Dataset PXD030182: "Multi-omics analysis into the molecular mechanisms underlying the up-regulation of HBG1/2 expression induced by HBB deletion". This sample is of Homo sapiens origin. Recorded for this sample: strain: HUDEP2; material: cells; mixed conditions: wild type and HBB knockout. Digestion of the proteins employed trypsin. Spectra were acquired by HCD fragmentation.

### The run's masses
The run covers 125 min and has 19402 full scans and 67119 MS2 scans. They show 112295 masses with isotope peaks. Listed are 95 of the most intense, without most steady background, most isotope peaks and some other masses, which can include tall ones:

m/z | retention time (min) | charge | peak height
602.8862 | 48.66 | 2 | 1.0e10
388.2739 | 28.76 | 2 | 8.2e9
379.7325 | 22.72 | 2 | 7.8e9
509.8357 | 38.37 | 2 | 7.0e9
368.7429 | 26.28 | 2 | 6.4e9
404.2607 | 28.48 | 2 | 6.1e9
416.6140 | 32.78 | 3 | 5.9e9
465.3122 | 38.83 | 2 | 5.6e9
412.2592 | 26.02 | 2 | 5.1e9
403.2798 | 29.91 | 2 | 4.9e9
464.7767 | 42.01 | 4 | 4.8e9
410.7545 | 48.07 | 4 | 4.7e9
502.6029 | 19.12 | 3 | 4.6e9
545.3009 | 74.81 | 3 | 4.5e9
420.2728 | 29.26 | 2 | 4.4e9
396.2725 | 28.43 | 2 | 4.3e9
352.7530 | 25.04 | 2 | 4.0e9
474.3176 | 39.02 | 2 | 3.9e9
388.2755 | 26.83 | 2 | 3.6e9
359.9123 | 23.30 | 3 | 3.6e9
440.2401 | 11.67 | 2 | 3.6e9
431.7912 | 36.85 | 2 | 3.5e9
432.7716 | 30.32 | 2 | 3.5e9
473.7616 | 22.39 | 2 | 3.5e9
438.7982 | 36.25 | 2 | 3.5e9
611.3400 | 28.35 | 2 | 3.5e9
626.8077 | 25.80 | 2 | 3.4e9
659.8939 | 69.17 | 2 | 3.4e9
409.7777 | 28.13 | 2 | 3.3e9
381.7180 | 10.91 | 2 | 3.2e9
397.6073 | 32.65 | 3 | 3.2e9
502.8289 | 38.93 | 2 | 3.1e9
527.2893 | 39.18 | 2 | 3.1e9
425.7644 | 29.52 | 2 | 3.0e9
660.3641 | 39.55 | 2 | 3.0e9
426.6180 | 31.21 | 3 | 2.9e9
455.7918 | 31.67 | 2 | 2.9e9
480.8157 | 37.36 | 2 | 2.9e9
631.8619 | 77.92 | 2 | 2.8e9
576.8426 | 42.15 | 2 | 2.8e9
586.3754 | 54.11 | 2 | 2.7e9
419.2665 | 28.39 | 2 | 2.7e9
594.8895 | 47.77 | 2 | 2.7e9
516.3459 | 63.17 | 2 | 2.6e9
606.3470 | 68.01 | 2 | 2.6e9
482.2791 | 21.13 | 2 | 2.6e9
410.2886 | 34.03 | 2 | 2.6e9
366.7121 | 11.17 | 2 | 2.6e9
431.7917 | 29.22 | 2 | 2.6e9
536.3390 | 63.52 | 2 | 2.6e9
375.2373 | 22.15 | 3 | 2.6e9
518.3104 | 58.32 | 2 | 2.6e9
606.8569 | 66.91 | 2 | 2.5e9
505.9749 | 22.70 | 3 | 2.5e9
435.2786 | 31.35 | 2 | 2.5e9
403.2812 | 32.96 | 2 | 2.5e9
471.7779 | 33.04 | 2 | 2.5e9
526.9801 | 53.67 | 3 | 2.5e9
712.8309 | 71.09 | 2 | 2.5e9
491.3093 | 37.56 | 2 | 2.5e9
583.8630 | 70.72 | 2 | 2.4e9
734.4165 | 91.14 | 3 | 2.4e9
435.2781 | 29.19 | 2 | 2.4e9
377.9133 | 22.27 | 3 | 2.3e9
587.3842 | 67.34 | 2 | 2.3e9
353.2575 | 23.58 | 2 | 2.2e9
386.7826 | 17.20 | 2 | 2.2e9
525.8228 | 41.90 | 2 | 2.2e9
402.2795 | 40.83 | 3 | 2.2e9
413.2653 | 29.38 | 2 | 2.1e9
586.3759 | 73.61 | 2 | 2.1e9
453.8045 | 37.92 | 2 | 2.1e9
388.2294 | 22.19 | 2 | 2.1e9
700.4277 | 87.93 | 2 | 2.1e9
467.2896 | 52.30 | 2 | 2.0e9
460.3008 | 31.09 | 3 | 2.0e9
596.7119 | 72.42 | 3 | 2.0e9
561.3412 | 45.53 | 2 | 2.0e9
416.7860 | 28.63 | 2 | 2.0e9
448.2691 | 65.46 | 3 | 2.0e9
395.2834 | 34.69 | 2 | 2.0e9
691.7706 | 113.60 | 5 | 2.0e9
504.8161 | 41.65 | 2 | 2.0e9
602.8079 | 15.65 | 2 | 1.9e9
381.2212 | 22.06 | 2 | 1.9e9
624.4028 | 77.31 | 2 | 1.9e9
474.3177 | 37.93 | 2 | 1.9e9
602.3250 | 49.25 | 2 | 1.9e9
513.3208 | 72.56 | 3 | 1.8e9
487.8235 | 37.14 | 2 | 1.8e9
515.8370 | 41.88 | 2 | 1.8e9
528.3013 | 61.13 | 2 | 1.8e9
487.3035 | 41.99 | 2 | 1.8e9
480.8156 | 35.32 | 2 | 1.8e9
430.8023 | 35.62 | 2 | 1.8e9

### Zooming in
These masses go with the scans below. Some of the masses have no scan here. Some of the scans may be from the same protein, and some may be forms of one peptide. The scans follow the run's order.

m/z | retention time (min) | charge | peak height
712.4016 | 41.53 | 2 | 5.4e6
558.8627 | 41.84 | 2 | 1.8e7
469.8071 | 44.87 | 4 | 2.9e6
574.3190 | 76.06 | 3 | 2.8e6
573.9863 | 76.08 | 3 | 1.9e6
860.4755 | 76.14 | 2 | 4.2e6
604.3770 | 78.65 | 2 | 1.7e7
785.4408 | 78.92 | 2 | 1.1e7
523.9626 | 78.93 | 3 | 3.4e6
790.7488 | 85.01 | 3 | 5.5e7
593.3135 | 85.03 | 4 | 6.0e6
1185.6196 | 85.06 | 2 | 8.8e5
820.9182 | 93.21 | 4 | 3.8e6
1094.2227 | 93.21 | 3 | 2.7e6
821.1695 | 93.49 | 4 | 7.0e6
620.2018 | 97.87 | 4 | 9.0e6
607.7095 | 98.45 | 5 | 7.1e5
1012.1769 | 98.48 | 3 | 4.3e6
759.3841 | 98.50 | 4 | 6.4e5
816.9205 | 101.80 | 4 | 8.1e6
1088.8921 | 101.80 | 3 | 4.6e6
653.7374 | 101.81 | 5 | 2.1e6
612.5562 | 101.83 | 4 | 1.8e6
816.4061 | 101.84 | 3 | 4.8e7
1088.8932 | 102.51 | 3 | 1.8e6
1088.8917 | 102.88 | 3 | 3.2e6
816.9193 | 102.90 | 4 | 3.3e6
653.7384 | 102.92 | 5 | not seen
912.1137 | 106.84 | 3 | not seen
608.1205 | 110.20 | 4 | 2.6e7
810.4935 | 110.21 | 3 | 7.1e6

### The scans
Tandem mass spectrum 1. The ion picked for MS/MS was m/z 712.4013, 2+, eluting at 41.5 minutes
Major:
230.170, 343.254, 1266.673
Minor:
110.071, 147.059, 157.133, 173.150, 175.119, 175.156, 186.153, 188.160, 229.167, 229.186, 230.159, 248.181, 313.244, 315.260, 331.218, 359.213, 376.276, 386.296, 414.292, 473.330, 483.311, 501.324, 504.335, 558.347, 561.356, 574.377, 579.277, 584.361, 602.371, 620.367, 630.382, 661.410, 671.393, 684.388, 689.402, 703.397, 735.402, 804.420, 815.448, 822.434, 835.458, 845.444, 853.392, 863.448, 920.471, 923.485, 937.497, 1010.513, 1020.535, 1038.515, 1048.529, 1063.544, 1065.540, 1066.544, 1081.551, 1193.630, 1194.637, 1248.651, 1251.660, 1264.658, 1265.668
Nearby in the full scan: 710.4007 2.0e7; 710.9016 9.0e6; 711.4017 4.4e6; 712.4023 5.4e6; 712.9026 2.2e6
Fragment matches: 376.276 [y1] | 504.335 [y2] | 561.356 [y3] | 735.402 [y4] | 822.434 [y5] | 923.485 [y6] | 1010.513 [y7] | 1081.551 [y8] | 343.254 [b1] | 414.292 [b2] | 501.324 [b3] | 602.371 [b4] | 689.402 [b5] | 863.448 [b6] | 920.471 [b7] | 1048.529 [b8] | 804.420 [y5-H2O] | 1063.544 [y8-H2O] | 483.311 [b3-H2O] | 584.361 [b4-H2O] | 671.393 [b5-H2O] | 845.444 [b6-H2O] | 315.260 [a1] | 386.296 [a2] | 473.330 [a3] | 574.377 [a4] | 661.410 [a5] | 835.458 [a6] | 1020.535 [a8] | 703.397 [p-H2O^2] | 230.170 [whole tag]
Candidate peptides:
* [+229.1629]-LASTSC[+71.0371]GQK[+229.1629] (very likely)

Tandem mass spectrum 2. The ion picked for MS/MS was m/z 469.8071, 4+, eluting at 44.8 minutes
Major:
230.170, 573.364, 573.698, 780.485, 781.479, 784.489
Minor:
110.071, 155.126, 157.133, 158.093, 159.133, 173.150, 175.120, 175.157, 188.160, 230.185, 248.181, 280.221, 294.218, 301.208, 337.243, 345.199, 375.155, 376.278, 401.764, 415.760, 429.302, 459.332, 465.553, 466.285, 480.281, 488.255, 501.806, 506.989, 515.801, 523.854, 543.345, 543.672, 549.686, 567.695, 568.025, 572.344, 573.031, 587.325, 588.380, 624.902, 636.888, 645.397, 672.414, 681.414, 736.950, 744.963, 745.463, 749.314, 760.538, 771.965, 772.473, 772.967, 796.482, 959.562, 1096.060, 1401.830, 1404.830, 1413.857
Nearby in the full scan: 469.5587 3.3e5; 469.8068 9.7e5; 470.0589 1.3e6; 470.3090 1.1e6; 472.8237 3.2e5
Fragment matches: 376.278 [y1] | 459.332 [y4^2] | 523.854 [y5^2] | 588.380 [y6^2] | 645.397 [y7^2] | 294.218 [b1^2] | 415.760 [b3^2] | 959.562 [b4] | 480.281 [b4^2] | 515.801 [b5^2] | 572.344 [b6^2] | 636.888 [y7-NH3^2] | 465.553 [p-NH3^4] | 230.170 [whole tag]
Candidate peptides:
* (+229.16)-K(+229.16)NEEALK(+229.16)K(+229.16) (very likely)

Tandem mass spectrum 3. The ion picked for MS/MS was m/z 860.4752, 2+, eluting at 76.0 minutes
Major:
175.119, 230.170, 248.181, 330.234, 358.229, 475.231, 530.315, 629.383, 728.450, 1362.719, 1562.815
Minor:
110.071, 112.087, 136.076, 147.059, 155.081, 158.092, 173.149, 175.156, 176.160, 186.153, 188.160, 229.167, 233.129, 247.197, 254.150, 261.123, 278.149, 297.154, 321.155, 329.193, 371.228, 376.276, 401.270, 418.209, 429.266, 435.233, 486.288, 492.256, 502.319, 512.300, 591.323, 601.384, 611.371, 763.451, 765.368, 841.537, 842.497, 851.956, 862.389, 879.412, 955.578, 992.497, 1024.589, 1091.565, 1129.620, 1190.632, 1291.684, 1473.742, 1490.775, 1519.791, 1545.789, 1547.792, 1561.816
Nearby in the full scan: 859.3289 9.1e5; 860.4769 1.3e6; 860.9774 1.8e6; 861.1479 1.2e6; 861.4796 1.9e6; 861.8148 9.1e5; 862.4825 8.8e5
Fragment matches: 175.119 [y1] | 435.233 [y3] | 492.256 [y4] | 591.323 [y5] | 765.368 [y6] | 879.412 [y7] | 992.497 [y8] | 1091.565 [y9] | 1190.632 [y10] | 1291.684 [y11] | 1362.719 [y12] | 358.229 [b1] | 429.266 [b2] | 530.315 [b3] | 629.383 [b4] | 728.450 [b5] | 841.537 [b6] | 955.578 [b7] | 1129.620 [b8] | 158.092 [y1-NH3] | 321.155 [y2-NH3] | 418.209 [y3-NH3] | 475.231 [y4-NH3] | 862.389 [y7-NH3] | 512.300 [b3-H2O] | 611.371 [b4-H2O] | 330.234 [a1] | 401.270 [a2] | 502.319 [a3] | 601.384 [a4] | 851.956 [p-NH3^2] | 155.081 [internal GP] | 233.129 [internal PY-CO] | 254.150 [internal VGP] | 261.123 [internal PY] | 371.228 [internal ATVV] | 112.087 [imm(R-NH3)] | 136.076 [imm(Y)] | 230.170 [whole tag]
Candidate peptides:
* [+229.1629]-QATVVLNC[+71.0371]VGPYR (very likely)

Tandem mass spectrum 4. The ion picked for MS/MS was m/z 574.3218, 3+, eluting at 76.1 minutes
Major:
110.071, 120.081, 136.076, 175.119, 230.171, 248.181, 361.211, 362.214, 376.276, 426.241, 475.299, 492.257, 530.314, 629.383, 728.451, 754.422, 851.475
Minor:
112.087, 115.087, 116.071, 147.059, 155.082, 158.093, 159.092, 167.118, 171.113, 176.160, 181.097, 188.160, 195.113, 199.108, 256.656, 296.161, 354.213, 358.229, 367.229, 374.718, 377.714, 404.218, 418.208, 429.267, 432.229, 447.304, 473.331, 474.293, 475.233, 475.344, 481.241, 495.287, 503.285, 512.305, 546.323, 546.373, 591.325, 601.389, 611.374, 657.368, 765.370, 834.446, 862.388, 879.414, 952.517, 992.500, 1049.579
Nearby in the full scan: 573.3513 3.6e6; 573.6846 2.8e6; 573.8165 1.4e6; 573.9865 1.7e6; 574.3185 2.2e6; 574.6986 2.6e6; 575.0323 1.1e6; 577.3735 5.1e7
Fragment matches: 175.119 [y1] | 492.257 [y4] | 591.325 [y5] | 765.370 [y6] | 879.414 [y7] | 992.500 [y8] | 358.229 [b1] | 429.267 [b2] | 530.314 [b3] | 629.383 [b4] | 728.451 [b5] | 158.093 [y1-NH3] | 418.208 [y3-NH3] | 475.233 [y4-NH3] | 862.388 [y7-NH3] | 512.305 [b3-H2O] | 611.374 [b4-H2O] | 601.389 [a4] | 112.087 [imm(R-NH3)] | 136.076 [imm(Y)] | 230.171 [whole tag]
Candidate peptides:
* [+229.1629]-QATVVLNC[+71.0371]VGPYR isolated at M+1 (very likely)

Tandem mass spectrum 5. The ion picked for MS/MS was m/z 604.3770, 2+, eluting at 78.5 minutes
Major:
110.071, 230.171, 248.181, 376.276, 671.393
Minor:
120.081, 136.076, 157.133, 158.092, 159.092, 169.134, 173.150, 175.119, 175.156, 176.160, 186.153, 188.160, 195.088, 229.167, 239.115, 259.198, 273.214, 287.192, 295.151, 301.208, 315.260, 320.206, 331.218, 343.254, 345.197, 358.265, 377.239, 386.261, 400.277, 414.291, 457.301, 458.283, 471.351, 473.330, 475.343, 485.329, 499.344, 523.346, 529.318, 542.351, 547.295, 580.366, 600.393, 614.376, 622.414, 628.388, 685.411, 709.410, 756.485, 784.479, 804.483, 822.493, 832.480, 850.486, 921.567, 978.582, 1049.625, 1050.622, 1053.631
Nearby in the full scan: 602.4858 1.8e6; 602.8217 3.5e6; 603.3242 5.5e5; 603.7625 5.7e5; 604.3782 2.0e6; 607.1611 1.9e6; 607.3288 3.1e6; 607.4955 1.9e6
Fragment matches: 376.276 [y1] | 523.346 [y2] | 580.366 [y3] | 709.410 [y4] | 822.493 [y5] | 921.567 [y6] | 287.192 [b1] | 386.261 [b2] | 499.344 [b3] | 628.388 [b4] | 685.411 [b5] | 832.480 [b6] | 804.483 [y5-H2O] | 259.198 [a1] | 358.265 [a2] | 471.351 [a3] | 600.393 [a4] | 120.081 [imm(F)] | 230.171 [whole tag]
Candidate peptides:
* (+229.16)-GVLEGFK(+229.16) (near certain)

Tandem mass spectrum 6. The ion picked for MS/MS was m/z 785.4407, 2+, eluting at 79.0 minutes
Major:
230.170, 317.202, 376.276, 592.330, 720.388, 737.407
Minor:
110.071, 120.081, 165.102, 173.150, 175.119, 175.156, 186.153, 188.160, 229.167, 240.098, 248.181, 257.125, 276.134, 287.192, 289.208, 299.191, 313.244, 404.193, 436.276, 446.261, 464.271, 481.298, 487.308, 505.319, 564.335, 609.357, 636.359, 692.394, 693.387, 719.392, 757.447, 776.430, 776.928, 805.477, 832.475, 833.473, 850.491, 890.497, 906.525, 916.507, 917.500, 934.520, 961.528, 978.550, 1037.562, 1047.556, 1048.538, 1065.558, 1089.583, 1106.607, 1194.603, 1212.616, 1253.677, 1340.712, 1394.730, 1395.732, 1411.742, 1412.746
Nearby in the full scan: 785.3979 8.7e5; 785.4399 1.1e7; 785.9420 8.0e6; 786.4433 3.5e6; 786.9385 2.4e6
Fragment matches: 376.276 [y1] | 505.319 [y2] | 636.359 [y3] | 737.407 [y4] | 850.491 [y5] | 978.550 [y6] | 1106.607 [y7] | 1253.677 [y8] | 317.202 [b1] | 464.271 [b2] | 592.330 [b3] | 720.388 [b4] | 833.473 [b5] | 934.520 [b6] | 1065.558 [b7] | 1194.603 [b8] | 487.308 [y2-H2O] | 719.392 [y4-H2O] | 832.475 [y5-H2O] | 961.528 [y6-NH3] | 1089.583 [y7-NH3] | 446.261 [b2-H2O] | 916.507 [b6-H2O] | 917.500 [b6-NH3] | 1047.556 [b7-H2O] | 1048.538 [b7-NH3] | 289.208 [a1] | 436.276 [a2] | 564.335 [a3] | 692.394 [a4] | 805.477 [a5] | 906.525 [a6] | 1037.562 [a7] | 776.430 [p-H2O^2] | 776.928 [p-NH3^2] | 257.125 [internal QQ] | 276.134 [internal FQ] | 404.193 [internal FQQ] | 120.081 [imm(F)] | 230.170 [whole tag]
Candidate peptides:
* (+229.16)-SFQQLTMEK(+229.16) (near certain)

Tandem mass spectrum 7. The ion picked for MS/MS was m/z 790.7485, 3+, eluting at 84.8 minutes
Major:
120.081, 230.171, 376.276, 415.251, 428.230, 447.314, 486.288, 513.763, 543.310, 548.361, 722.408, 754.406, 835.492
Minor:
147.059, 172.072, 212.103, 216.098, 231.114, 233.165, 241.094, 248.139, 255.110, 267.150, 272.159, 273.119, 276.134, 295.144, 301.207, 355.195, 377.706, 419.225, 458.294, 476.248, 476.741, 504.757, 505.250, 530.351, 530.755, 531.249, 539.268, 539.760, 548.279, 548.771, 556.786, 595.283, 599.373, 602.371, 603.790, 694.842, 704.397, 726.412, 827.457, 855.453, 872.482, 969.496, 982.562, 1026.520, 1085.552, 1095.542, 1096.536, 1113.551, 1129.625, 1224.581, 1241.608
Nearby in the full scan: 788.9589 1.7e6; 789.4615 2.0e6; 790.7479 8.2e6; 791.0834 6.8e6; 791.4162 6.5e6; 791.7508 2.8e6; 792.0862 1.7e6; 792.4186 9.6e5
Fragment matches: 376.276 [y1] | 447.314 [y2] | 548.361 [y3] | 722.408 [y4] | 835.492 [y5] | 982.562 [y6] | 1129.625 [y7] | 301.207 [b1] | 415.251 [b2] | 486.288 [b3] | 543.310 [b4] | 754.406 [b6] | 855.453 [b7] | 969.496 [b8] | 1026.520 [b9] | 1113.551 [b10] | 1241.608 [b11] | 530.351 [y3-H2O] | 704.397 [y4-H2O] | 1095.542 [b10-H2O] | 1224.581 [b11-NH3] | 458.294 [a3] | 726.412 [a6] | 827.457 [a7] | 1085.552 [a10] | 172.072 [internal NG] | 212.103 [internal PN] | 216.098 [internal NT] | 248.139 [internal QF-CO] | 255.110 [internal TNG-H2O] | 267.150 [internal FF-CO] | 273.119 [internal TNG] | 276.134 [internal QF] | 295.144 [internal FF] | 120.081 [imm(F)] | 230.171 [whole tag] | 1096.536 [b10-H2O isotope]
Candidate peptides:
* [+229.1629]-ANAGPNTNGSQFFIC[+71.0371]TAK[+229.1629] (very likely)

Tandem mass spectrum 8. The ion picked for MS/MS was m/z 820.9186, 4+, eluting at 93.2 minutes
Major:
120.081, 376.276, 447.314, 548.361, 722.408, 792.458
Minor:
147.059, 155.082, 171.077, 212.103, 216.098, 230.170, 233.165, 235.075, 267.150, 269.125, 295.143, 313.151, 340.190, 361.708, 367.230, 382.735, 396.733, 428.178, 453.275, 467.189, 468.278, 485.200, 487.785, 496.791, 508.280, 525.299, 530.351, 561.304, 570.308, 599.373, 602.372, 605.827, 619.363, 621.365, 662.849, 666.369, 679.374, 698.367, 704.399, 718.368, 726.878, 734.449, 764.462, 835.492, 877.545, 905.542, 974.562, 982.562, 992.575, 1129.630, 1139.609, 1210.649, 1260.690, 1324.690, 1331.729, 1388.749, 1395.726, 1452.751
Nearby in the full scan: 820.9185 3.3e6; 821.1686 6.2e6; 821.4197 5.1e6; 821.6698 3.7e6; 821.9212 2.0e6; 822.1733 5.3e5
Relative to scan 7, this peptide measures about 910.42 Da heavier. Shared peaks include that scan's y1, y2, y3, y4, y5, y6 and y7.
Fragment matches: 376.276 [y1] | 447.314 [y2] | 548.361 [y3] | 722.408 [y4] | 361.708 [y4^2] | 835.492 [y5] | 982.562 [y6] | 1129.630 [y7] | 367.230 [b1] | 468.278 [b2] | 525.299 [b3] | 679.374 [b5] | 340.190 [b5^2] | 792.458 [b6] | 396.733 [b6^2] | 905.542 [b7] | 453.275 [b7^2] | 992.575 [b8] | 496.791 [b8^2] | 1139.609 [b9] | 570.308 [b9^2] | 1210.649 [b10] | 605.827 [b10^2] | 1324.690 [b11] | 662.849 [b11^2] | 1395.726 [b12] | 698.367 [b12^2] | 1452.751 [b13] | 726.878 [b13^2] | 530.351 [y3-H2O] | 704.399 [y4-H2O] | 974.562 [b8-H2O] | 487.785 [b8-H2O^2] | 561.304 [b9-H2O^2] | 1260.690 [b11-CH4SO] | 1331.729 [b12-CH4SO] | 1388.749 [b13-CH4SO] | 718.368 [b13-NH3^2] | 764.462 [a6] | 877.545 [a7] | 155.082 [internal GP] | 212.103 [internal PN] | 216.098 [internal NT] | 235.075 [internal SM[+15.9949]] | 267.150 [internal FF-CO] | 269.125 [internal GPN] | 295.143 [internal FF] | 313.151 [internal PNT] | 428.178 [internal PNTN[+0.9840]] | 485.200 [internal PNTN[+0.9840]G] | 120.081 [imm(F)] | 230.170 [whole tag]
Candidate peptides:
* [+229.1629]-HTGPGILSM[+15.9949]ANAGPNTN[+0.9840]GSQFFIC[+71.0371]TAK[+229.1629] (likely)
* [+229.1629]-HTGPGILSM[+15.9949]ANAGPN[+0.9840]TNGSQFFIC[+71.0371]TAK[+229.1629] (long shot)

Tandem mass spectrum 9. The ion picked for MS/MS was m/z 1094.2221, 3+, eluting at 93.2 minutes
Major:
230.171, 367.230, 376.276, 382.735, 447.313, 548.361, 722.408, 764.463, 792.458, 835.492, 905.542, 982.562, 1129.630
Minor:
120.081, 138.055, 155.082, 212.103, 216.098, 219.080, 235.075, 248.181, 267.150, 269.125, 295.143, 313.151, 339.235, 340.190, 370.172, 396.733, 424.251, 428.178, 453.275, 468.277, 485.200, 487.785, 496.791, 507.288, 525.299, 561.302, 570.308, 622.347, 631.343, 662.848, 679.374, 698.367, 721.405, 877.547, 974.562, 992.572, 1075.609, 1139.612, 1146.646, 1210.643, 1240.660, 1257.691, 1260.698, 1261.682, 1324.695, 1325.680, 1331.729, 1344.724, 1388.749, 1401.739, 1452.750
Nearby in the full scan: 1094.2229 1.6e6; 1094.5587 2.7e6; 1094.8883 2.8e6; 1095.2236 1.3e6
Against scan 7, the neutral mass is about 910.42 Da heavier. The peaks in common include that scan's y1, y2, y3, y4, y5, y6 and y7.
Fragment matches: 376.276 [y1] | 447.313 [y2] | 548.361 [y3] | 722.408 [y4] | 835.492 [y5] | 982.562 [y6] | 1129.630 [y7] | 1257.691 [y8] | 1344.724 [y9] | 1401.739 [y10] | 367.230 [b1] | 468.277 [b2] | 525.299 [b3] | 622.347 [b4] | 679.374 [b5] | 340.190 [b5^2] | 792.458 [b6] | 396.733 [b6^2] | 905.542 [b7] | 453.275 [b7^2] | 992.572 [b8] | 496.791 [b8^2] | 1139.612 [b9] | 570.308 [b9^2] | 1210.643 [b10] | 1324.695 [b11] | 662.848 [b11^2] | 698.367 [b12^2] | 1452.750 [b13] | 1240.660 [y8-NH3] | 507.288 [b3-H2O] | 974.562 [b8-H2O] | 487.785 [b8-H2O^2] | 1075.609 [b9-CH4SO] | 561.302 [b9-H2O^2] | 1146.646 [b10-CH4SO] | 1260.698 [b11-CH4SO] | 1331.729 [b12-CH4SO] | 1388.749 [b13-CH4SO] | 339.235 [a1] | 764.463 [a6] | 877.547 [a7] | 155.082 [internal GP] | 212.103 [internal PN] | 216.098 [internal NT] | 219.080 [internal M[+15.9949]A] | 235.075 [internal SM[+15.9949]] | 267.150 [internal FF-CO] | 269.125 [internal GPN] | 295.143 [internal FF] | 313.151 [internal PNT] | 370.172 [internal GPNT] | 428.178 [internal PNTN[+0.9840]] | 485.200 [internal PNTN[+0.9840]G] | 120.081 [imm(F)] | 230.171 [whole tag]
Candidate peptides:
* [+229.1629]-HTGPGILSM[+15.9949]ANAGPNTN[+0.9840]GSQFFIC[+71.0371]TAK[+229.1629] (likely)
* [+229.1629]-HTGPGILSM[+15.9949]ANAGPN[+0.9840]TNGSQFFIC[+71.0371]TAK[+229.1629] (long shot)

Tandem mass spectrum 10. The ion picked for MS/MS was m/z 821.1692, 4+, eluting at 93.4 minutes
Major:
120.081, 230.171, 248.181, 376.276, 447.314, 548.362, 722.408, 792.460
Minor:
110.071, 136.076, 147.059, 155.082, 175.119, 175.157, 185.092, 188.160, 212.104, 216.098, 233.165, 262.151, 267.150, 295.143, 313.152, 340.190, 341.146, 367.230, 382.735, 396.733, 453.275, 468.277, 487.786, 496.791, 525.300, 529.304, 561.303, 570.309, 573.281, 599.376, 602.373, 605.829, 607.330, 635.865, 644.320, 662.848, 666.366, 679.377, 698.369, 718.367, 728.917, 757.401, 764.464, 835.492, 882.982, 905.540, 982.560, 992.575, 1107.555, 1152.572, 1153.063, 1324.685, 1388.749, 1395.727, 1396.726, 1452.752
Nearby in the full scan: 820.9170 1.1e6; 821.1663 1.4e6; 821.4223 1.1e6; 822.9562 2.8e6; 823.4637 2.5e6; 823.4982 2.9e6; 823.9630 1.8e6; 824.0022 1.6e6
Fragment matches: 376.276 [y1] | 447.314 [y2] | 548.362 [y3] | 722.408 [y4] | 835.492 [y5] | 982.560 [y6] | 367.230 [b1] | 468.277 [b2] | 525.300 [b3] | 679.377 [b5] | 340.190 [b5^2] | 792.460 [b6] | 396.733 [b6^2] | 905.540 [b7] | 453.275 [b7^2] | 992.575 [b8] | 496.791 [b8^2] | 570.309 [b9^2] | 605.829 [b10^2] | 1324.685 [b11] | 662.848 [b11^2] | 1395.727 [b12] | 698.369 [b12^2] | 1452.752 [b13] | 487.786 [b8-H2O^2] | 561.303 [b9-H2O^2] | 1388.749 [b13-CH4SO] | 718.367 [b13-NH3^2] | 764.464 [a6] | 155.082 [internal GP] | 212.104 [internal PN] | 216.098 [internal NT] | 267.150 [internal FF-CO] | 295.143 [internal FF] | 313.152 [internal PNT] | 110.071 [imm(H)] | 120.081 [imm(F)] | 230.171 [whole tag] | 1396.726 [b12 isotope]
Candidate peptides:
* [+229.1629]-HTGPGILSM[+15.9949]ANAGPNTN[+0.9840]GSQFFIC[+71.0371]TAK[+229.1629] isolated at M+1 (likely)
* [+229.1629]-HTGPGILSM[+15.9949]ANAGPN[+0.9840]TNGSQFFIC[+71.0371]TAK[+229.1629] isolated at M+1 (long shot)

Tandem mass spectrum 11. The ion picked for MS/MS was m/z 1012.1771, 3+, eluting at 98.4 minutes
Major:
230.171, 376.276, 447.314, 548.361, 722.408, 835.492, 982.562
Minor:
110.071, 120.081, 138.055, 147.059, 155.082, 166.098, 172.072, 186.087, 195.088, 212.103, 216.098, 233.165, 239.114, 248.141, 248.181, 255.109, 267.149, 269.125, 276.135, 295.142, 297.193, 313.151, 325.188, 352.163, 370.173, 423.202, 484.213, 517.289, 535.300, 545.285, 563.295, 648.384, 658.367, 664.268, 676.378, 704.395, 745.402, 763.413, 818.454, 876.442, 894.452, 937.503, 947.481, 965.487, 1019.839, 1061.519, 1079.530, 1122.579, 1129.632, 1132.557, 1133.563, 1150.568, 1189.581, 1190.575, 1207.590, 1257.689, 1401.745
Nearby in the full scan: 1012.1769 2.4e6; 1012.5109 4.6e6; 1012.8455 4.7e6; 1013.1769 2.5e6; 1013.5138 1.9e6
Relative to scan 7, this peptide measures about 664.29 Da heavier. Shared peaks include that scan's y1, y2, y3, y4, y5, y6 and y7. Shifted by that mass: scan 7's b1 to 965.487 (b10 here), b2 to 1079.530 (b11 here), b3 to 1150.568 (b12 here), b4 to 1207.590 (b13 here).
Fragment matches: 376.276 [y1] | 447.314 [y2] | 548.361 [y3] | 722.408 [y4] | 835.492 [y5] | 982.562 [y6] | 1129.632 [y7] | 1257.689 [y8] | 1401.745 [y10] | 239.114 [b2] | 563.295 [b6] | 676.378 [b7] | 763.413 [b8] | 894.452 [b9] | 965.487 [b10] | 1079.530 [b11] | 1150.568 [b12] | 1207.590 [b13] | 704.395 [y4-H2O] | 545.285 [b6-H2O] | 658.367 [b7-H2O] | 745.402 [b8-H2O] | 876.442 [b9-H2O] | 947.481 [b10-H2O] | 1061.519 [b11-H2O] | 1132.557 [b12-H2O] | 1189.581 [b13-H2O] | 1190.575 [b13-NH3] | 535.300 [a6] | 648.384 [a7] | 1122.579 [a12] | 155.082 [internal GP] | 172.072 [internal NG] | 186.087 [internal AN] | 212.103 [internal PN] | 216.098 [internal NT] | 248.141 [internal QF-CO] | 267.149 [internal FF-CO] | 269.125 [internal GPN] | 276.135 [internal QF] | 295.142 [internal FF] | 313.151 [internal PNT] | 325.188 [internal GPGI] | 370.173 [internal GPNT] | 423.202 [internal QFF] | 484.213 [internal PNTNG] | 110.071 [imm(H)] | 120.081 [imm(F)] | 230.171 [whole tag] | 1133.563 [b12-H2O isotope]
Candidate peptides:
* HTGPGILSMANAGPNTNGSQFFIC[+71.0371]TAK[+229.1629] (very likely)

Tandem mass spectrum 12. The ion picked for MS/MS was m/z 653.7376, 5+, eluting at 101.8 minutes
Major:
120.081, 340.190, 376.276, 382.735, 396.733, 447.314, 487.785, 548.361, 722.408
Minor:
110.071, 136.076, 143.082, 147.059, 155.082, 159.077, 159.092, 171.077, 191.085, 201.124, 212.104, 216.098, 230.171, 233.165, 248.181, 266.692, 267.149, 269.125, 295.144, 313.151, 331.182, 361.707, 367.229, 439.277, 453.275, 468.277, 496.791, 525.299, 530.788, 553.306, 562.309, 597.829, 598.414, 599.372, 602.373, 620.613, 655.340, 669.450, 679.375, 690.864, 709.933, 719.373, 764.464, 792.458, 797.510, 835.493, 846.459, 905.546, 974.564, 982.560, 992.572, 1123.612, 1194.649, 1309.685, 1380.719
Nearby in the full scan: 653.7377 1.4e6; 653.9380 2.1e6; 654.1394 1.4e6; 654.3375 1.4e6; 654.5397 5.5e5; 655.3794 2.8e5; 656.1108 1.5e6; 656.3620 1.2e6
Relative to scan 11, the neutral mass is about 230.14 Da heavier. Shared peaks include scan 11's y1, y2, y3, y4, y5 and y6. Moved by the same mass: scan 11's b11 to 1309.685, b12 to 1380.719.
Fragment matches: 376.276 [y1] | 447.314 [y2] | 548.361 [y3] | 722.408 [y4] | 361.707 [y4^2] | 835.493 [y5] | 982.560 [y6] | 367.229 [b1] | 468.277 [b2] | 525.299 [b3] | 679.375 [b5] | 340.190 [b5^2] | 792.458 [b6] | 396.733 [b6^2] | 905.546 [b7] | 453.275 [b7^2] | 992.572 [b8] | 496.791 [b8^2] | 1123.612 [b9] | 562.309 [b9^2] | 1194.649 [b10] | 597.829 [b10^2] | 1309.685 [b11] | 655.340 [b11^2] | 1380.719 [b12] | 690.864 [b12^2] | 719.373 [b13^2] | 331.182 [b5-H2O^2] | 974.564 [b8-H2O] | 487.785 [b8-H2O^2] | 553.306 [b9-H2O^2] | 764.464 [a6] | 155.082 [internal GP] | 159.077 [internal TG] | 201.124 [internal LS] | 212.104 [internal PN] | 216.098 [internal NT] | 267.149 [internal FF-CO] | 269.125 [internal GPN] | 295.144 [internal FF] | 313.151 [internal PNT] | 110.071 [imm(H)] | 120.081 [imm(F)] | 230.171 [whole tag]
Candidate peptides:
* [+229.1629]-HTGPGILSMAN[+0.9840]AGPNTNGSQFFIC[+71.0371]TAK[+229.1629] (very likely)

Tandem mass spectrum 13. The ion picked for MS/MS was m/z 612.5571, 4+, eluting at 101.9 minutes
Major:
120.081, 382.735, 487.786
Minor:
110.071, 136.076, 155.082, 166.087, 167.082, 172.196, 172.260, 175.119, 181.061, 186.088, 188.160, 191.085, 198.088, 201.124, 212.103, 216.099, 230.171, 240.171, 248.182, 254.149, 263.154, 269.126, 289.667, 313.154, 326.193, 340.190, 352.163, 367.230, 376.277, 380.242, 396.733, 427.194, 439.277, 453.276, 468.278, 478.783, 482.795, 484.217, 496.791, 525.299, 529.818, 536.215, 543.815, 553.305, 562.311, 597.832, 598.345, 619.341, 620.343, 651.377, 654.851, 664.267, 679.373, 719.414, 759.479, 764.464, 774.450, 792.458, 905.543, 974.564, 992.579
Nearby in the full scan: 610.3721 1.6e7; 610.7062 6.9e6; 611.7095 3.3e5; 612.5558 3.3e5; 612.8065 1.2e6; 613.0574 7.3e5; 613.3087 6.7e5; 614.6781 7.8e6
Compared with scan 12, the neutral mass is about 817.45 Da lighter. The two peak together, so the shorter may have broken off the longer in the ion source. Recurring here: that scan's b6, b6^2, b7, b7^2, b8, b8^2, b9^2 and b10^2.
Fragment matches: 166.087 [y1] | 313.154 [y2] | 367.230 [b1] | 468.278 [b2] | 525.299 [b3] | 263.154 [b3^2] | 679.373 [b5] | 340.190 [b5^2] | 792.458 [b6] | 396.733 [b6^2] | 905.543 [b7] | 453.276 [b7^2] | 992.579 [b8] | 496.791 [b8^2] | 562.311 [b9^2] | 597.832 [b10^2] | 654.851 [b11^2] | 254.149 [b3-H2O^2] | 774.450 [b6-H2O] | 974.564 [b8-H2O] | 487.786 [b8-H2O^2] | 553.305 [b9-H2O^2] | 651.377 [a5] | 764.464 [a6] | 155.082 [internal GP] | 186.088 [internal AN] | 198.088 [internal NT-H2O] | 201.124 [internal LS] | 212.103 [internal PN] | 216.099 [internal NT] | 269.126 [internal GPN] | 427.194 [internal PNTN] | 484.217 [internal PNTNG] | 110.071 [imm(H)] | 120.081 [imm(F)] | 230.171 [whole tag]
Candidate peptides:
* (+229.16)-HTGPGILSMANAGPNTNGSQFF (near certain)

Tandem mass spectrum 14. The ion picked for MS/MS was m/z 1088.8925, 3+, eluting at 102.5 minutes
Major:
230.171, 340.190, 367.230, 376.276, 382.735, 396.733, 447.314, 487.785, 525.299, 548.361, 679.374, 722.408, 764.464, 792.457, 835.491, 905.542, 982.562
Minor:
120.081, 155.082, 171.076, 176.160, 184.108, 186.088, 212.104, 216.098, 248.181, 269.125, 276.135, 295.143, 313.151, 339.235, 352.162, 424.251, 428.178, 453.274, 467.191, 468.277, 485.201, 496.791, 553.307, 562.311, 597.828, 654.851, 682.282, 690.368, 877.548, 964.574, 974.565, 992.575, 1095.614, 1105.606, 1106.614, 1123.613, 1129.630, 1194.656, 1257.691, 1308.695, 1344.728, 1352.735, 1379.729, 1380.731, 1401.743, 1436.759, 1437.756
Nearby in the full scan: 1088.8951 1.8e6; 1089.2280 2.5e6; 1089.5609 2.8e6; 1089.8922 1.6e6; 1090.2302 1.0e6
Same neutral mass as scan 12, in a different charge state. A modification may sit on another residue here, which would move the fragments between the two sites. Recurring here: scan 12's b10, b10^2, y1, y2, y3, y4, y5 and y6.
Fragment matches: 376.276 [y1] | 447.314 [y2] | 548.361 [y3] | 722.408 [y4] | 835.491 [y5] | 982.562 [y6] | 1129.630 [y7] | 1257.691 [y8] | 1344.728 [y9] | 1401.743 [y10] | 367.230 [b1] | 468.277 [b2] | 525.299 [b3] | 679.374 [b5] | 340.190 [b5^2] | 792.457 [b6] | 396.733 [b6^2] | 905.542 [b7] | 453.274 [b7^2] | 992.575 [b8] | 496.791 [b8^2] | 1123.613 [b9] | 562.311 [b9^2] | 1194.656 [b10] | 597.828 [b10^2] | 1308.695 [b11] | 654.851 [b11^2] | 1379.729 [b12] | 690.368 [b12^2] | 1436.759 [b13] | 974.565 [b8-H2O] | 487.785 [b8-H2O^2] | 1105.606 [b9-H2O] | 553.307 [b9-H2O^2] | 339.235 [a1] | 764.464 [a6] | 877.548 [a7] | 964.574 [a8] | 1095.614 [a9] | 155.082 [internal GP] | 184.108 [internal PN-CO] | 186.088 [internal AN] | 212.104 [internal PN] | 216.098 [internal NT] | 269.125 [internal GPN] | 276.135 [internal QF] | 295.143 [internal FF] | 313.151 [internal PNT] | 428.178 [internal PNTN[+0.9840]] | 485.201 [internal PNTN[+0.9840]G] | 120.081 [imm(F)] | 230.171 [whole tag] | 1106.614 [b9-H2O isotope] | 1380.731 [b12 isotope] | 1437.756 [b13 isotope]
Candidate peptides:
* [+229.1629]-HTGPGILSMANAGPNTN[+0.9840]GSQFFIC[+71.0371]TAK[+229.1629] (likely)
* [+229.1629]-HTGPGILSMANAGPN[+0.9840]TNGSQFFIC[+71.0371]TAK[+229.1629] (long shot)

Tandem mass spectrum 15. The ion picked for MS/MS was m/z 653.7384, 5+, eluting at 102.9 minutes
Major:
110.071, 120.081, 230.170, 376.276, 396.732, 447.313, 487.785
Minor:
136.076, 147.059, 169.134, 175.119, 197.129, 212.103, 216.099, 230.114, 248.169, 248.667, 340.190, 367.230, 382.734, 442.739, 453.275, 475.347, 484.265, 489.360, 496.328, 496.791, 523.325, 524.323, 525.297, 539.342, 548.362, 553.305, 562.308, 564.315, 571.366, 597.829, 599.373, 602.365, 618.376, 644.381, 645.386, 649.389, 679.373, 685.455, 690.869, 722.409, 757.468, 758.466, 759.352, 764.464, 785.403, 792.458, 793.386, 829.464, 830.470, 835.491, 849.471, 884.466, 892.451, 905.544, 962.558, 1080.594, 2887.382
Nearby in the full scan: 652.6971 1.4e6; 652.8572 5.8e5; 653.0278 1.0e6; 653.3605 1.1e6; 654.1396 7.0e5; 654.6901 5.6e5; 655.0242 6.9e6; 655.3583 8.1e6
Fragment matches: 376.276 [y1] | 447.313 [y2] | 548.362 [y3] | 722.409 [y4] | 835.491 [y5] | 367.230 [b1] | 525.297 [b3] | 679.373 [b5] | 340.190 [b5^2] | 792.458 [b6] | 396.732 [b6^2] | 905.544 [b7] | 453.275 [b7^2] | 496.791 [b8^2] | 562.308 [b9^2] | 597.829 [b10^2] | 487.785 [b8-H2O^2] | 553.305 [b9-H2O^2] | 764.464 [a6] | 212.103 [internal PN] | 216.099 [internal NT] | 110.071 [imm(H)] | 120.081 [imm(F)] | 230.170 [whole tag]
Candidate peptides:
* [+229.1629]-HTGPGILSMANAGPNTN[+0.9840]GSQFFIC[+71.0371]TAK[+229.1629] (toss-up)
* [+229.1629]-HTGPGILSMAN[+0.9840]AGPNTNGSQFFIC[+71.0371]TAK[+229.1629] (long shot)
* [+229.1629]-HTGPGILSMANAGPN[+0.9840]TNGSQFFIC[+71.0371]TAK[+229.1629] (long shot)

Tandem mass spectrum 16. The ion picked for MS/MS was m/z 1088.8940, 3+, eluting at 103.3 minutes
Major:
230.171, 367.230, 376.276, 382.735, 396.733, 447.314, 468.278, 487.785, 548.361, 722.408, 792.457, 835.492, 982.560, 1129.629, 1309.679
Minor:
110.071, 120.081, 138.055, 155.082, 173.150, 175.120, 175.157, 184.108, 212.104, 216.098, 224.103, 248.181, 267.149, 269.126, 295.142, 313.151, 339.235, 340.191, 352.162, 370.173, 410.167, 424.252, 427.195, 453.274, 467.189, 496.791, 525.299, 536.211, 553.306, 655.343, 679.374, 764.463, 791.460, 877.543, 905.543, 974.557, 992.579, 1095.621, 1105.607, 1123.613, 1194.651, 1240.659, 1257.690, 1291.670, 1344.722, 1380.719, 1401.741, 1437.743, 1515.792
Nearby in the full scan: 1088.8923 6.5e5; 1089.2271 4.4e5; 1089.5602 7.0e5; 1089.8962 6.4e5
The same neutral mass as scan 12, in a different charge state, but 2 min later. The peaks in common include that scan's b11^2, b12, y1, y2, y3, y4, y5 and y6.
Fragment matches: 376.276 [y1] | 447.314 [y2] | 548.361 [y3] | 722.408 [y4] | 835.492 [y5] | 982.560 [y6] | 1129.629 [y7] | 1257.690 [y8] | 1344.722 [y9] | 1401.741 [y10] | 1515.792 [y11] | 367.230 [b1] | 468.278 [b2] | 525.299 [b3] | 679.374 [b5] | 340.191 [b5^2] | 792.457 [b6] | 396.733 [b6^2] | 905.543 [b7] | 453.274 [b7^2] | 992.579 [b8] | 496.791 [b8^2] | 1123.613 [b9] | 1194.651 [b10] | 1309.679 [b11] | 655.343 [b11^2] | 1380.719 [b12] | 1437.743 [b13] | 1240.659 [y8-NH3] | 974.557 [b8-H2O] | 487.785 [b8-H2O^2] | 1105.607 [b9-H2O] | 553.306 [b9-H2O^2] | 1291.670 [b11-H2O] | 339.235 [a1] | 764.463 [a6] | 877.543 [a7] | 1095.621 [a9] | 155.082 [internal GP] | 184.108 [internal PN-CO] | 212.104 [internal PN] | 216.098 [internal NT] | 269.126 [internal GPN] | 295.142 [internal PNT-H2O] | 313.151 [internal PNT] | 370.173 [internal GPNT] | 427.195 [internal PNTN] | 110.071 [imm(H)] | 120.081 [imm(F)] | 230.171 [whole tag]
Candidate peptides:
* [+229.1629]-HTGPGILSMAN[+0.9840]AGPNTNGSQFFIC[+71.0371]TAK[+229.1629] (very likely)

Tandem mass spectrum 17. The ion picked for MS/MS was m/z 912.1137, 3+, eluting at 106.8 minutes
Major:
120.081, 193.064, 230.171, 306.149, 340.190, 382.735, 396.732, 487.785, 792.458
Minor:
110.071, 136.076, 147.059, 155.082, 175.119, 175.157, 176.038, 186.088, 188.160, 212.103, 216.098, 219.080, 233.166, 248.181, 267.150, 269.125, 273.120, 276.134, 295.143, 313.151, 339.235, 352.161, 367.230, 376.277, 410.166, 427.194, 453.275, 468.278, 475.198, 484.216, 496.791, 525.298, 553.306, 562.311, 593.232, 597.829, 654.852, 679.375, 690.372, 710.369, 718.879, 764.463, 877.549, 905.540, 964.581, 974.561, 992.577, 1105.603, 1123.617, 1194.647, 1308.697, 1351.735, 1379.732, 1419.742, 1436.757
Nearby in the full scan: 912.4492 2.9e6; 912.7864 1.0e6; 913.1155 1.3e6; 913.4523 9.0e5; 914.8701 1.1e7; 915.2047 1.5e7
Against scan 13, the neutral mass is about 287.12 Da heavier. Recurring here: scan 13's b6^2, b7, b7^2, b8, b8^2, b9^2, b10^2 and b11^2.
Fragment matches: 193.064 [y1] | 306.149 [y2] | 367.230 [b1] | 468.278 [b2] | 525.298 [b3] | 679.375 [b5] | 340.190 [b5^2] | 792.458 [b6] | 396.732 [b6^2] | 905.540 [b7] | 453.275 [b7^2] | 992.577 [b8] | 496.791 [b8^2] | 1123.617 [b9] | 562.311 [b9^2] | 1194.647 [b10] | 597.829 [b10^2] | 1308.697 [b11] | 654.852 [b11^2] | 1379.732 [b12] | 690.372 [b12^2] | 1436.757 [b13] | 718.879 [b13^2] | 974.561 [b8-H2O] | 487.785 [b8-H2O^2] | 1105.603 [b9-H2O] | 553.306 [b9-H2O^2] | 710.369 [b13-NH3^2] | 339.235 [a1] | 764.463 [a6] | 877.549 [a7] | 964.581 [a8] | 1351.735 [a12] | 155.082 [internal GP] | 186.088 [internal AN] | 212.103 [internal PN] | 216.098 [internal NT] | 219.080 [internal SM] | 267.150 [internal FF-CO] | 269.125 [internal GPN] | 273.120 [internal TNG] | 276.134 [internal QF] | 295.143 [internal FF] | 313.151 [internal PNT] | 427.194 [internal PNTN] | 484.216 [internal PNTNG] | 110.071 [imm(H)] | 120.081 [imm(F)] | 230.171 [whole tag]
Candidate peptides:
* [+229.1629]-HTGPGILSMANAGPNTNGSQFFIC[+71.0371] (very likely)

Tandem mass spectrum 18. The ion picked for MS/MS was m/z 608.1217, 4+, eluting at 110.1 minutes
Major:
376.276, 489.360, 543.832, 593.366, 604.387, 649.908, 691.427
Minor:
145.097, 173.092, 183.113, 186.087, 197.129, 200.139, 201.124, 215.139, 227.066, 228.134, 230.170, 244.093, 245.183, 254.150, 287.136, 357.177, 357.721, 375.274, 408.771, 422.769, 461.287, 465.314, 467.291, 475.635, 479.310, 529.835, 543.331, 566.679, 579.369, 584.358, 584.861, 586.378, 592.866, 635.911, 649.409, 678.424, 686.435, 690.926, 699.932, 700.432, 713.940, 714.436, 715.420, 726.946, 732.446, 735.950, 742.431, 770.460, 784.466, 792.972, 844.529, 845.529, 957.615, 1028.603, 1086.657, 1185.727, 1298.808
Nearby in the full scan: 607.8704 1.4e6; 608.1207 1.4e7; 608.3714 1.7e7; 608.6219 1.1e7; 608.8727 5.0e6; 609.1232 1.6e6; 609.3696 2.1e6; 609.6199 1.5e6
Fragment matches: 376.276 [y1] | 489.360 [y2] | 245.183 [y2^2] | 604.387 [y3] | 732.446 [y4] | 845.529 [y5] | 844.529 [b3] | 422.769 [b3^2] | 957.615 [b4] | 479.310 [b4^2] | 1086.657 [b5] | 543.832 [b5^2] | 1185.727 [b6] | 593.366 [b6^2] | 1298.808 [b7] | 649.908 [b7^2] | 700.432 [b8^2] | 735.950 [b9^2] | 792.972 [b10^2] | 586.378 [y3-H2O] | 714.436 [y4-H2O] | 715.420 [y4-NH3] | 357.721 [y4-H2O^2] | 584.358 [b6-H2O^2] | 691.427 [b8-H2O^2] | 726.946 [b9-H2O^2] | 784.466 [b10-NH3^2] | 145.097 [internal TA-CO] | 173.092 [internal TA] | 186.087 [internal AN] | 197.129 [internal LT-H2O] | 200.139 [internal NI-CO] | 215.139 [internal LT] | 228.134 [internal NI] | 244.093 [internal QD] | 287.136 [internal TAN] | 357.177 [internal IQD] | 230.170 [whole tag] | 584.861 [b6-H2O^2 isotope]
Candidate peptides:
* (+229.16)-K(+229.16)QELEVLTANIQDLK(+229.16) (near certain)

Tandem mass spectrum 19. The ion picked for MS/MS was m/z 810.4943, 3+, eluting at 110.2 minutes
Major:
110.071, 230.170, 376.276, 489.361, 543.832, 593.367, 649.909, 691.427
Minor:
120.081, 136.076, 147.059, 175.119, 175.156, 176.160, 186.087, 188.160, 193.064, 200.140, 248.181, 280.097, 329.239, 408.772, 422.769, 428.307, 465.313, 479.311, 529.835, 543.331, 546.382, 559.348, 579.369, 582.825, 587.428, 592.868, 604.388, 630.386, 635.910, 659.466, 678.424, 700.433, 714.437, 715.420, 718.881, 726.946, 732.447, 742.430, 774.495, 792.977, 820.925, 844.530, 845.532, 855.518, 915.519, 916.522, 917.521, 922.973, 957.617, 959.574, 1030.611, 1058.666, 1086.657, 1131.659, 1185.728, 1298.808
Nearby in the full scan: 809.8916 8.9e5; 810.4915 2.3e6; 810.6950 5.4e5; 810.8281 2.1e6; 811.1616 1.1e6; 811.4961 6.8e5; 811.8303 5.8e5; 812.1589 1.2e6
Same neutral mass as scan 18, at another charge and at about the same time. Recurring here: scan 18's b7^2, b8^2, b10^2, y1, y2, y3, y4 and y5.
Fragment matches: 376.276 [y1] | 489.361 [y2] | 604.388 [y3] | 732.447 [y4] | 845.532 [y5] | 959.574 [y6] | 1030.611 [y7] | 1131.659 [y8] | 587.428 [b1] | 844.530 [b3] | 422.769 [b3^2] | 957.617 [b4] | 479.311 [b4^2] | 1086.657 [b5] | 543.832 [b5^2] | 1185.728 [b6] | 593.367 [b6^2] | 1298.808 [b7] | 649.909 [b7^2] | 700.433 [b8^2] | 792.977 [b10^2] | 714.437 [y4-H2O] | 715.420 [y4-NH3] | 691.427 [b8-H2O^2] | 726.946 [b9-H2O^2] | 1058.666 [a5] | 186.087 [internal AN] | 230.170 [whole tag]
Candidate peptides:
* (+229.16)-K(+229.16)QELEVLTANIQDLK(+229.16) (near certain)

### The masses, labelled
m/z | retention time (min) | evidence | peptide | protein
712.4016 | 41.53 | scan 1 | [+229.1629]-LASTSC[+71.0371]GQK[+229.1629] | TACC1
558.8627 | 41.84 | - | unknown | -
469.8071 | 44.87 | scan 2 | (+229.16)-K(+229.16)NEEALK(+229.16)K(+229.16) | TACC1
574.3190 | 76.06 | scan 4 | [+229.1629]-QATVVLNC[+71.0371]VGPYR isolated at M+1 | SCCPDH
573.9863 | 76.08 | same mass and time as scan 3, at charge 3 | [+229.1629]-QATVVLNC[+71.0371]VGPYR | SCCPDH
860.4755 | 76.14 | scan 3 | [+229.1629]-QATVVLNC[+71.0371]VGPYR | SCCPDH
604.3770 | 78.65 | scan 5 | (+229.16)-GVLEGFK(+229.16) | TACC1
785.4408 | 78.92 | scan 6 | (+229.16)-SFQQLTMEK(+229.16) | TACC1
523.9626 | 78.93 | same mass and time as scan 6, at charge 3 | (+229.16)-SFQQLTMEK(+229.16) | TACC1
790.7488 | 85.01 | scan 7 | [+229.1629]-ANAGPNTNGSQFFIC[+71.0371]TAK[+229.1629] | PPIA (or a close relative)
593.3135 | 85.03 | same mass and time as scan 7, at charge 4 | [+229.1629]-ANAGPNTNGSQFFIC[+71.0371]TAK[+229.1629] | PPIA (or a close relative)
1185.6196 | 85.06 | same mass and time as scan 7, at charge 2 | [+229.1629]-ANAGPNTNGSQFFIC[+71.0371]TAK[+229.1629] | PPIA (or a close relative)
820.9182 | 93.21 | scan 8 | [+229.1629]-HTGPGILSM[+15.9949]ANAGPNTN[+0.9840]GSQFFIC[+71.0371]TAK[+229.1629] (site uncertain) | PPIA
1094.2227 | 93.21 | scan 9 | [+229.1629]-HTGPGILSM[+15.9949]ANAGPNTN[+0.9840]GSQFFIC[+71.0371]TAK[+229.1629] (uncertain) | PPIA
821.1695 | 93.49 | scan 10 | [+229.1629]-HTGPGILSM[+15.9949]ANAGPNTN[+0.9840]GSQFFIC[+71.0371]TAK[+229.1629] isolated at M+1 (uncertain) | PPIA
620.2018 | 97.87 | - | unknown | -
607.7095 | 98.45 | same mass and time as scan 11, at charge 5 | HTGPGILSMANAGPNTNGSQFFIC[+71.0371]TAK[+229.1629] | PPIA
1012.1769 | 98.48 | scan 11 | HTGPGILSMANAGPNTNGSQFFIC[+71.0371]TAK[+229.1629] | PPIA
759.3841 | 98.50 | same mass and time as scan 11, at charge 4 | HTGPGILSMANAGPNTNGSQFFIC[+71.0371]TAK[+229.1629] | PPIA
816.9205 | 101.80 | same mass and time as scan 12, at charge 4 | [+229.1629]-HTGPGILSMAN[+0.9840]AGPNTNGSQFFIC[+71.0371]TAK[+229.1629] | PPIA
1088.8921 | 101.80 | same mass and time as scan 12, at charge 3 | [+229.1629]-HTGPGILSMAN[+0.9840]AGPNTNGSQFFIC[+71.0371]TAK[+229.1629] | PPIA
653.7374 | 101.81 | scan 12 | [+229.1629]-HTGPGILSMAN[+0.9840]AGPNTNGSQFFIC[+71.0371]TAK[+229.1629] | PPIA
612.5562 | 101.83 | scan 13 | (+229.16)-HTGPGILSMANAGPNTNGSQFF | PPIA
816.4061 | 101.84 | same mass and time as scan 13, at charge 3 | (+229.16)-HTGPGILSMANAGPNTNGSQFF | PPIA
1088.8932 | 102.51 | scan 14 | [+229.1629]-HTGPGILSMANAGPNTN[+0.9840]GSQFFIC[+71.0371]TAK[+229.1629] (uncertain) | PPIA
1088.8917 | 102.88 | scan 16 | [+229.1629]-HTGPGILSMAN[+0.9840]AGPNTNGSQFFIC[+71.0371]TAK[+229.1629] | PPIA
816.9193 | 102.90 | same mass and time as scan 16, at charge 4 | [+229.1629]-HTGPGILSMAN[+0.9840]AGPNTNGSQFFIC[+71.0371]TAK[+229.1629] | PPIA
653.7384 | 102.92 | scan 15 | [+229.1629]-HTGPGILSMANAGPNTN[+0.9840]GSQFFIC[+71.0371]TAK[+229.1629] (uncertain) | PPIA
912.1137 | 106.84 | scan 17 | [+229.1629]-HTGPGILSMANAGPNTNGSQFFIC[+71.0371] | PPIA
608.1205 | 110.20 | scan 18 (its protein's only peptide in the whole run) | (+229.16)-K(+229.16)QELEVLTANIQDLK(+229.16) | SPC25 (rests on one peptide)
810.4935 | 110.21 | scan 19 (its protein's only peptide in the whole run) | (+229.16)-K(+229.16)QELEVLTANIQDLK(+229.16) | SPC25 (rests on one peptide)

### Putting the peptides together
- Scans 1, 2, 5 and 6: 4 peptides of Transforming acidic coiled-coil-containing protein 1 (TACC1, O75410). These scans cover residues 509-517, 666-674 and 700-714 of its 805 residues.
- Scans 7, 8, 9, 10, 11, 12, 13, 14, 15, 16 and 17: 4 peptides of Peptidyl-prolyl cis-trans isomerase A (PPIA, P62937). These scans cover residues 92-118 of its 165 residues. 1 of the peptides could also come from a close relative.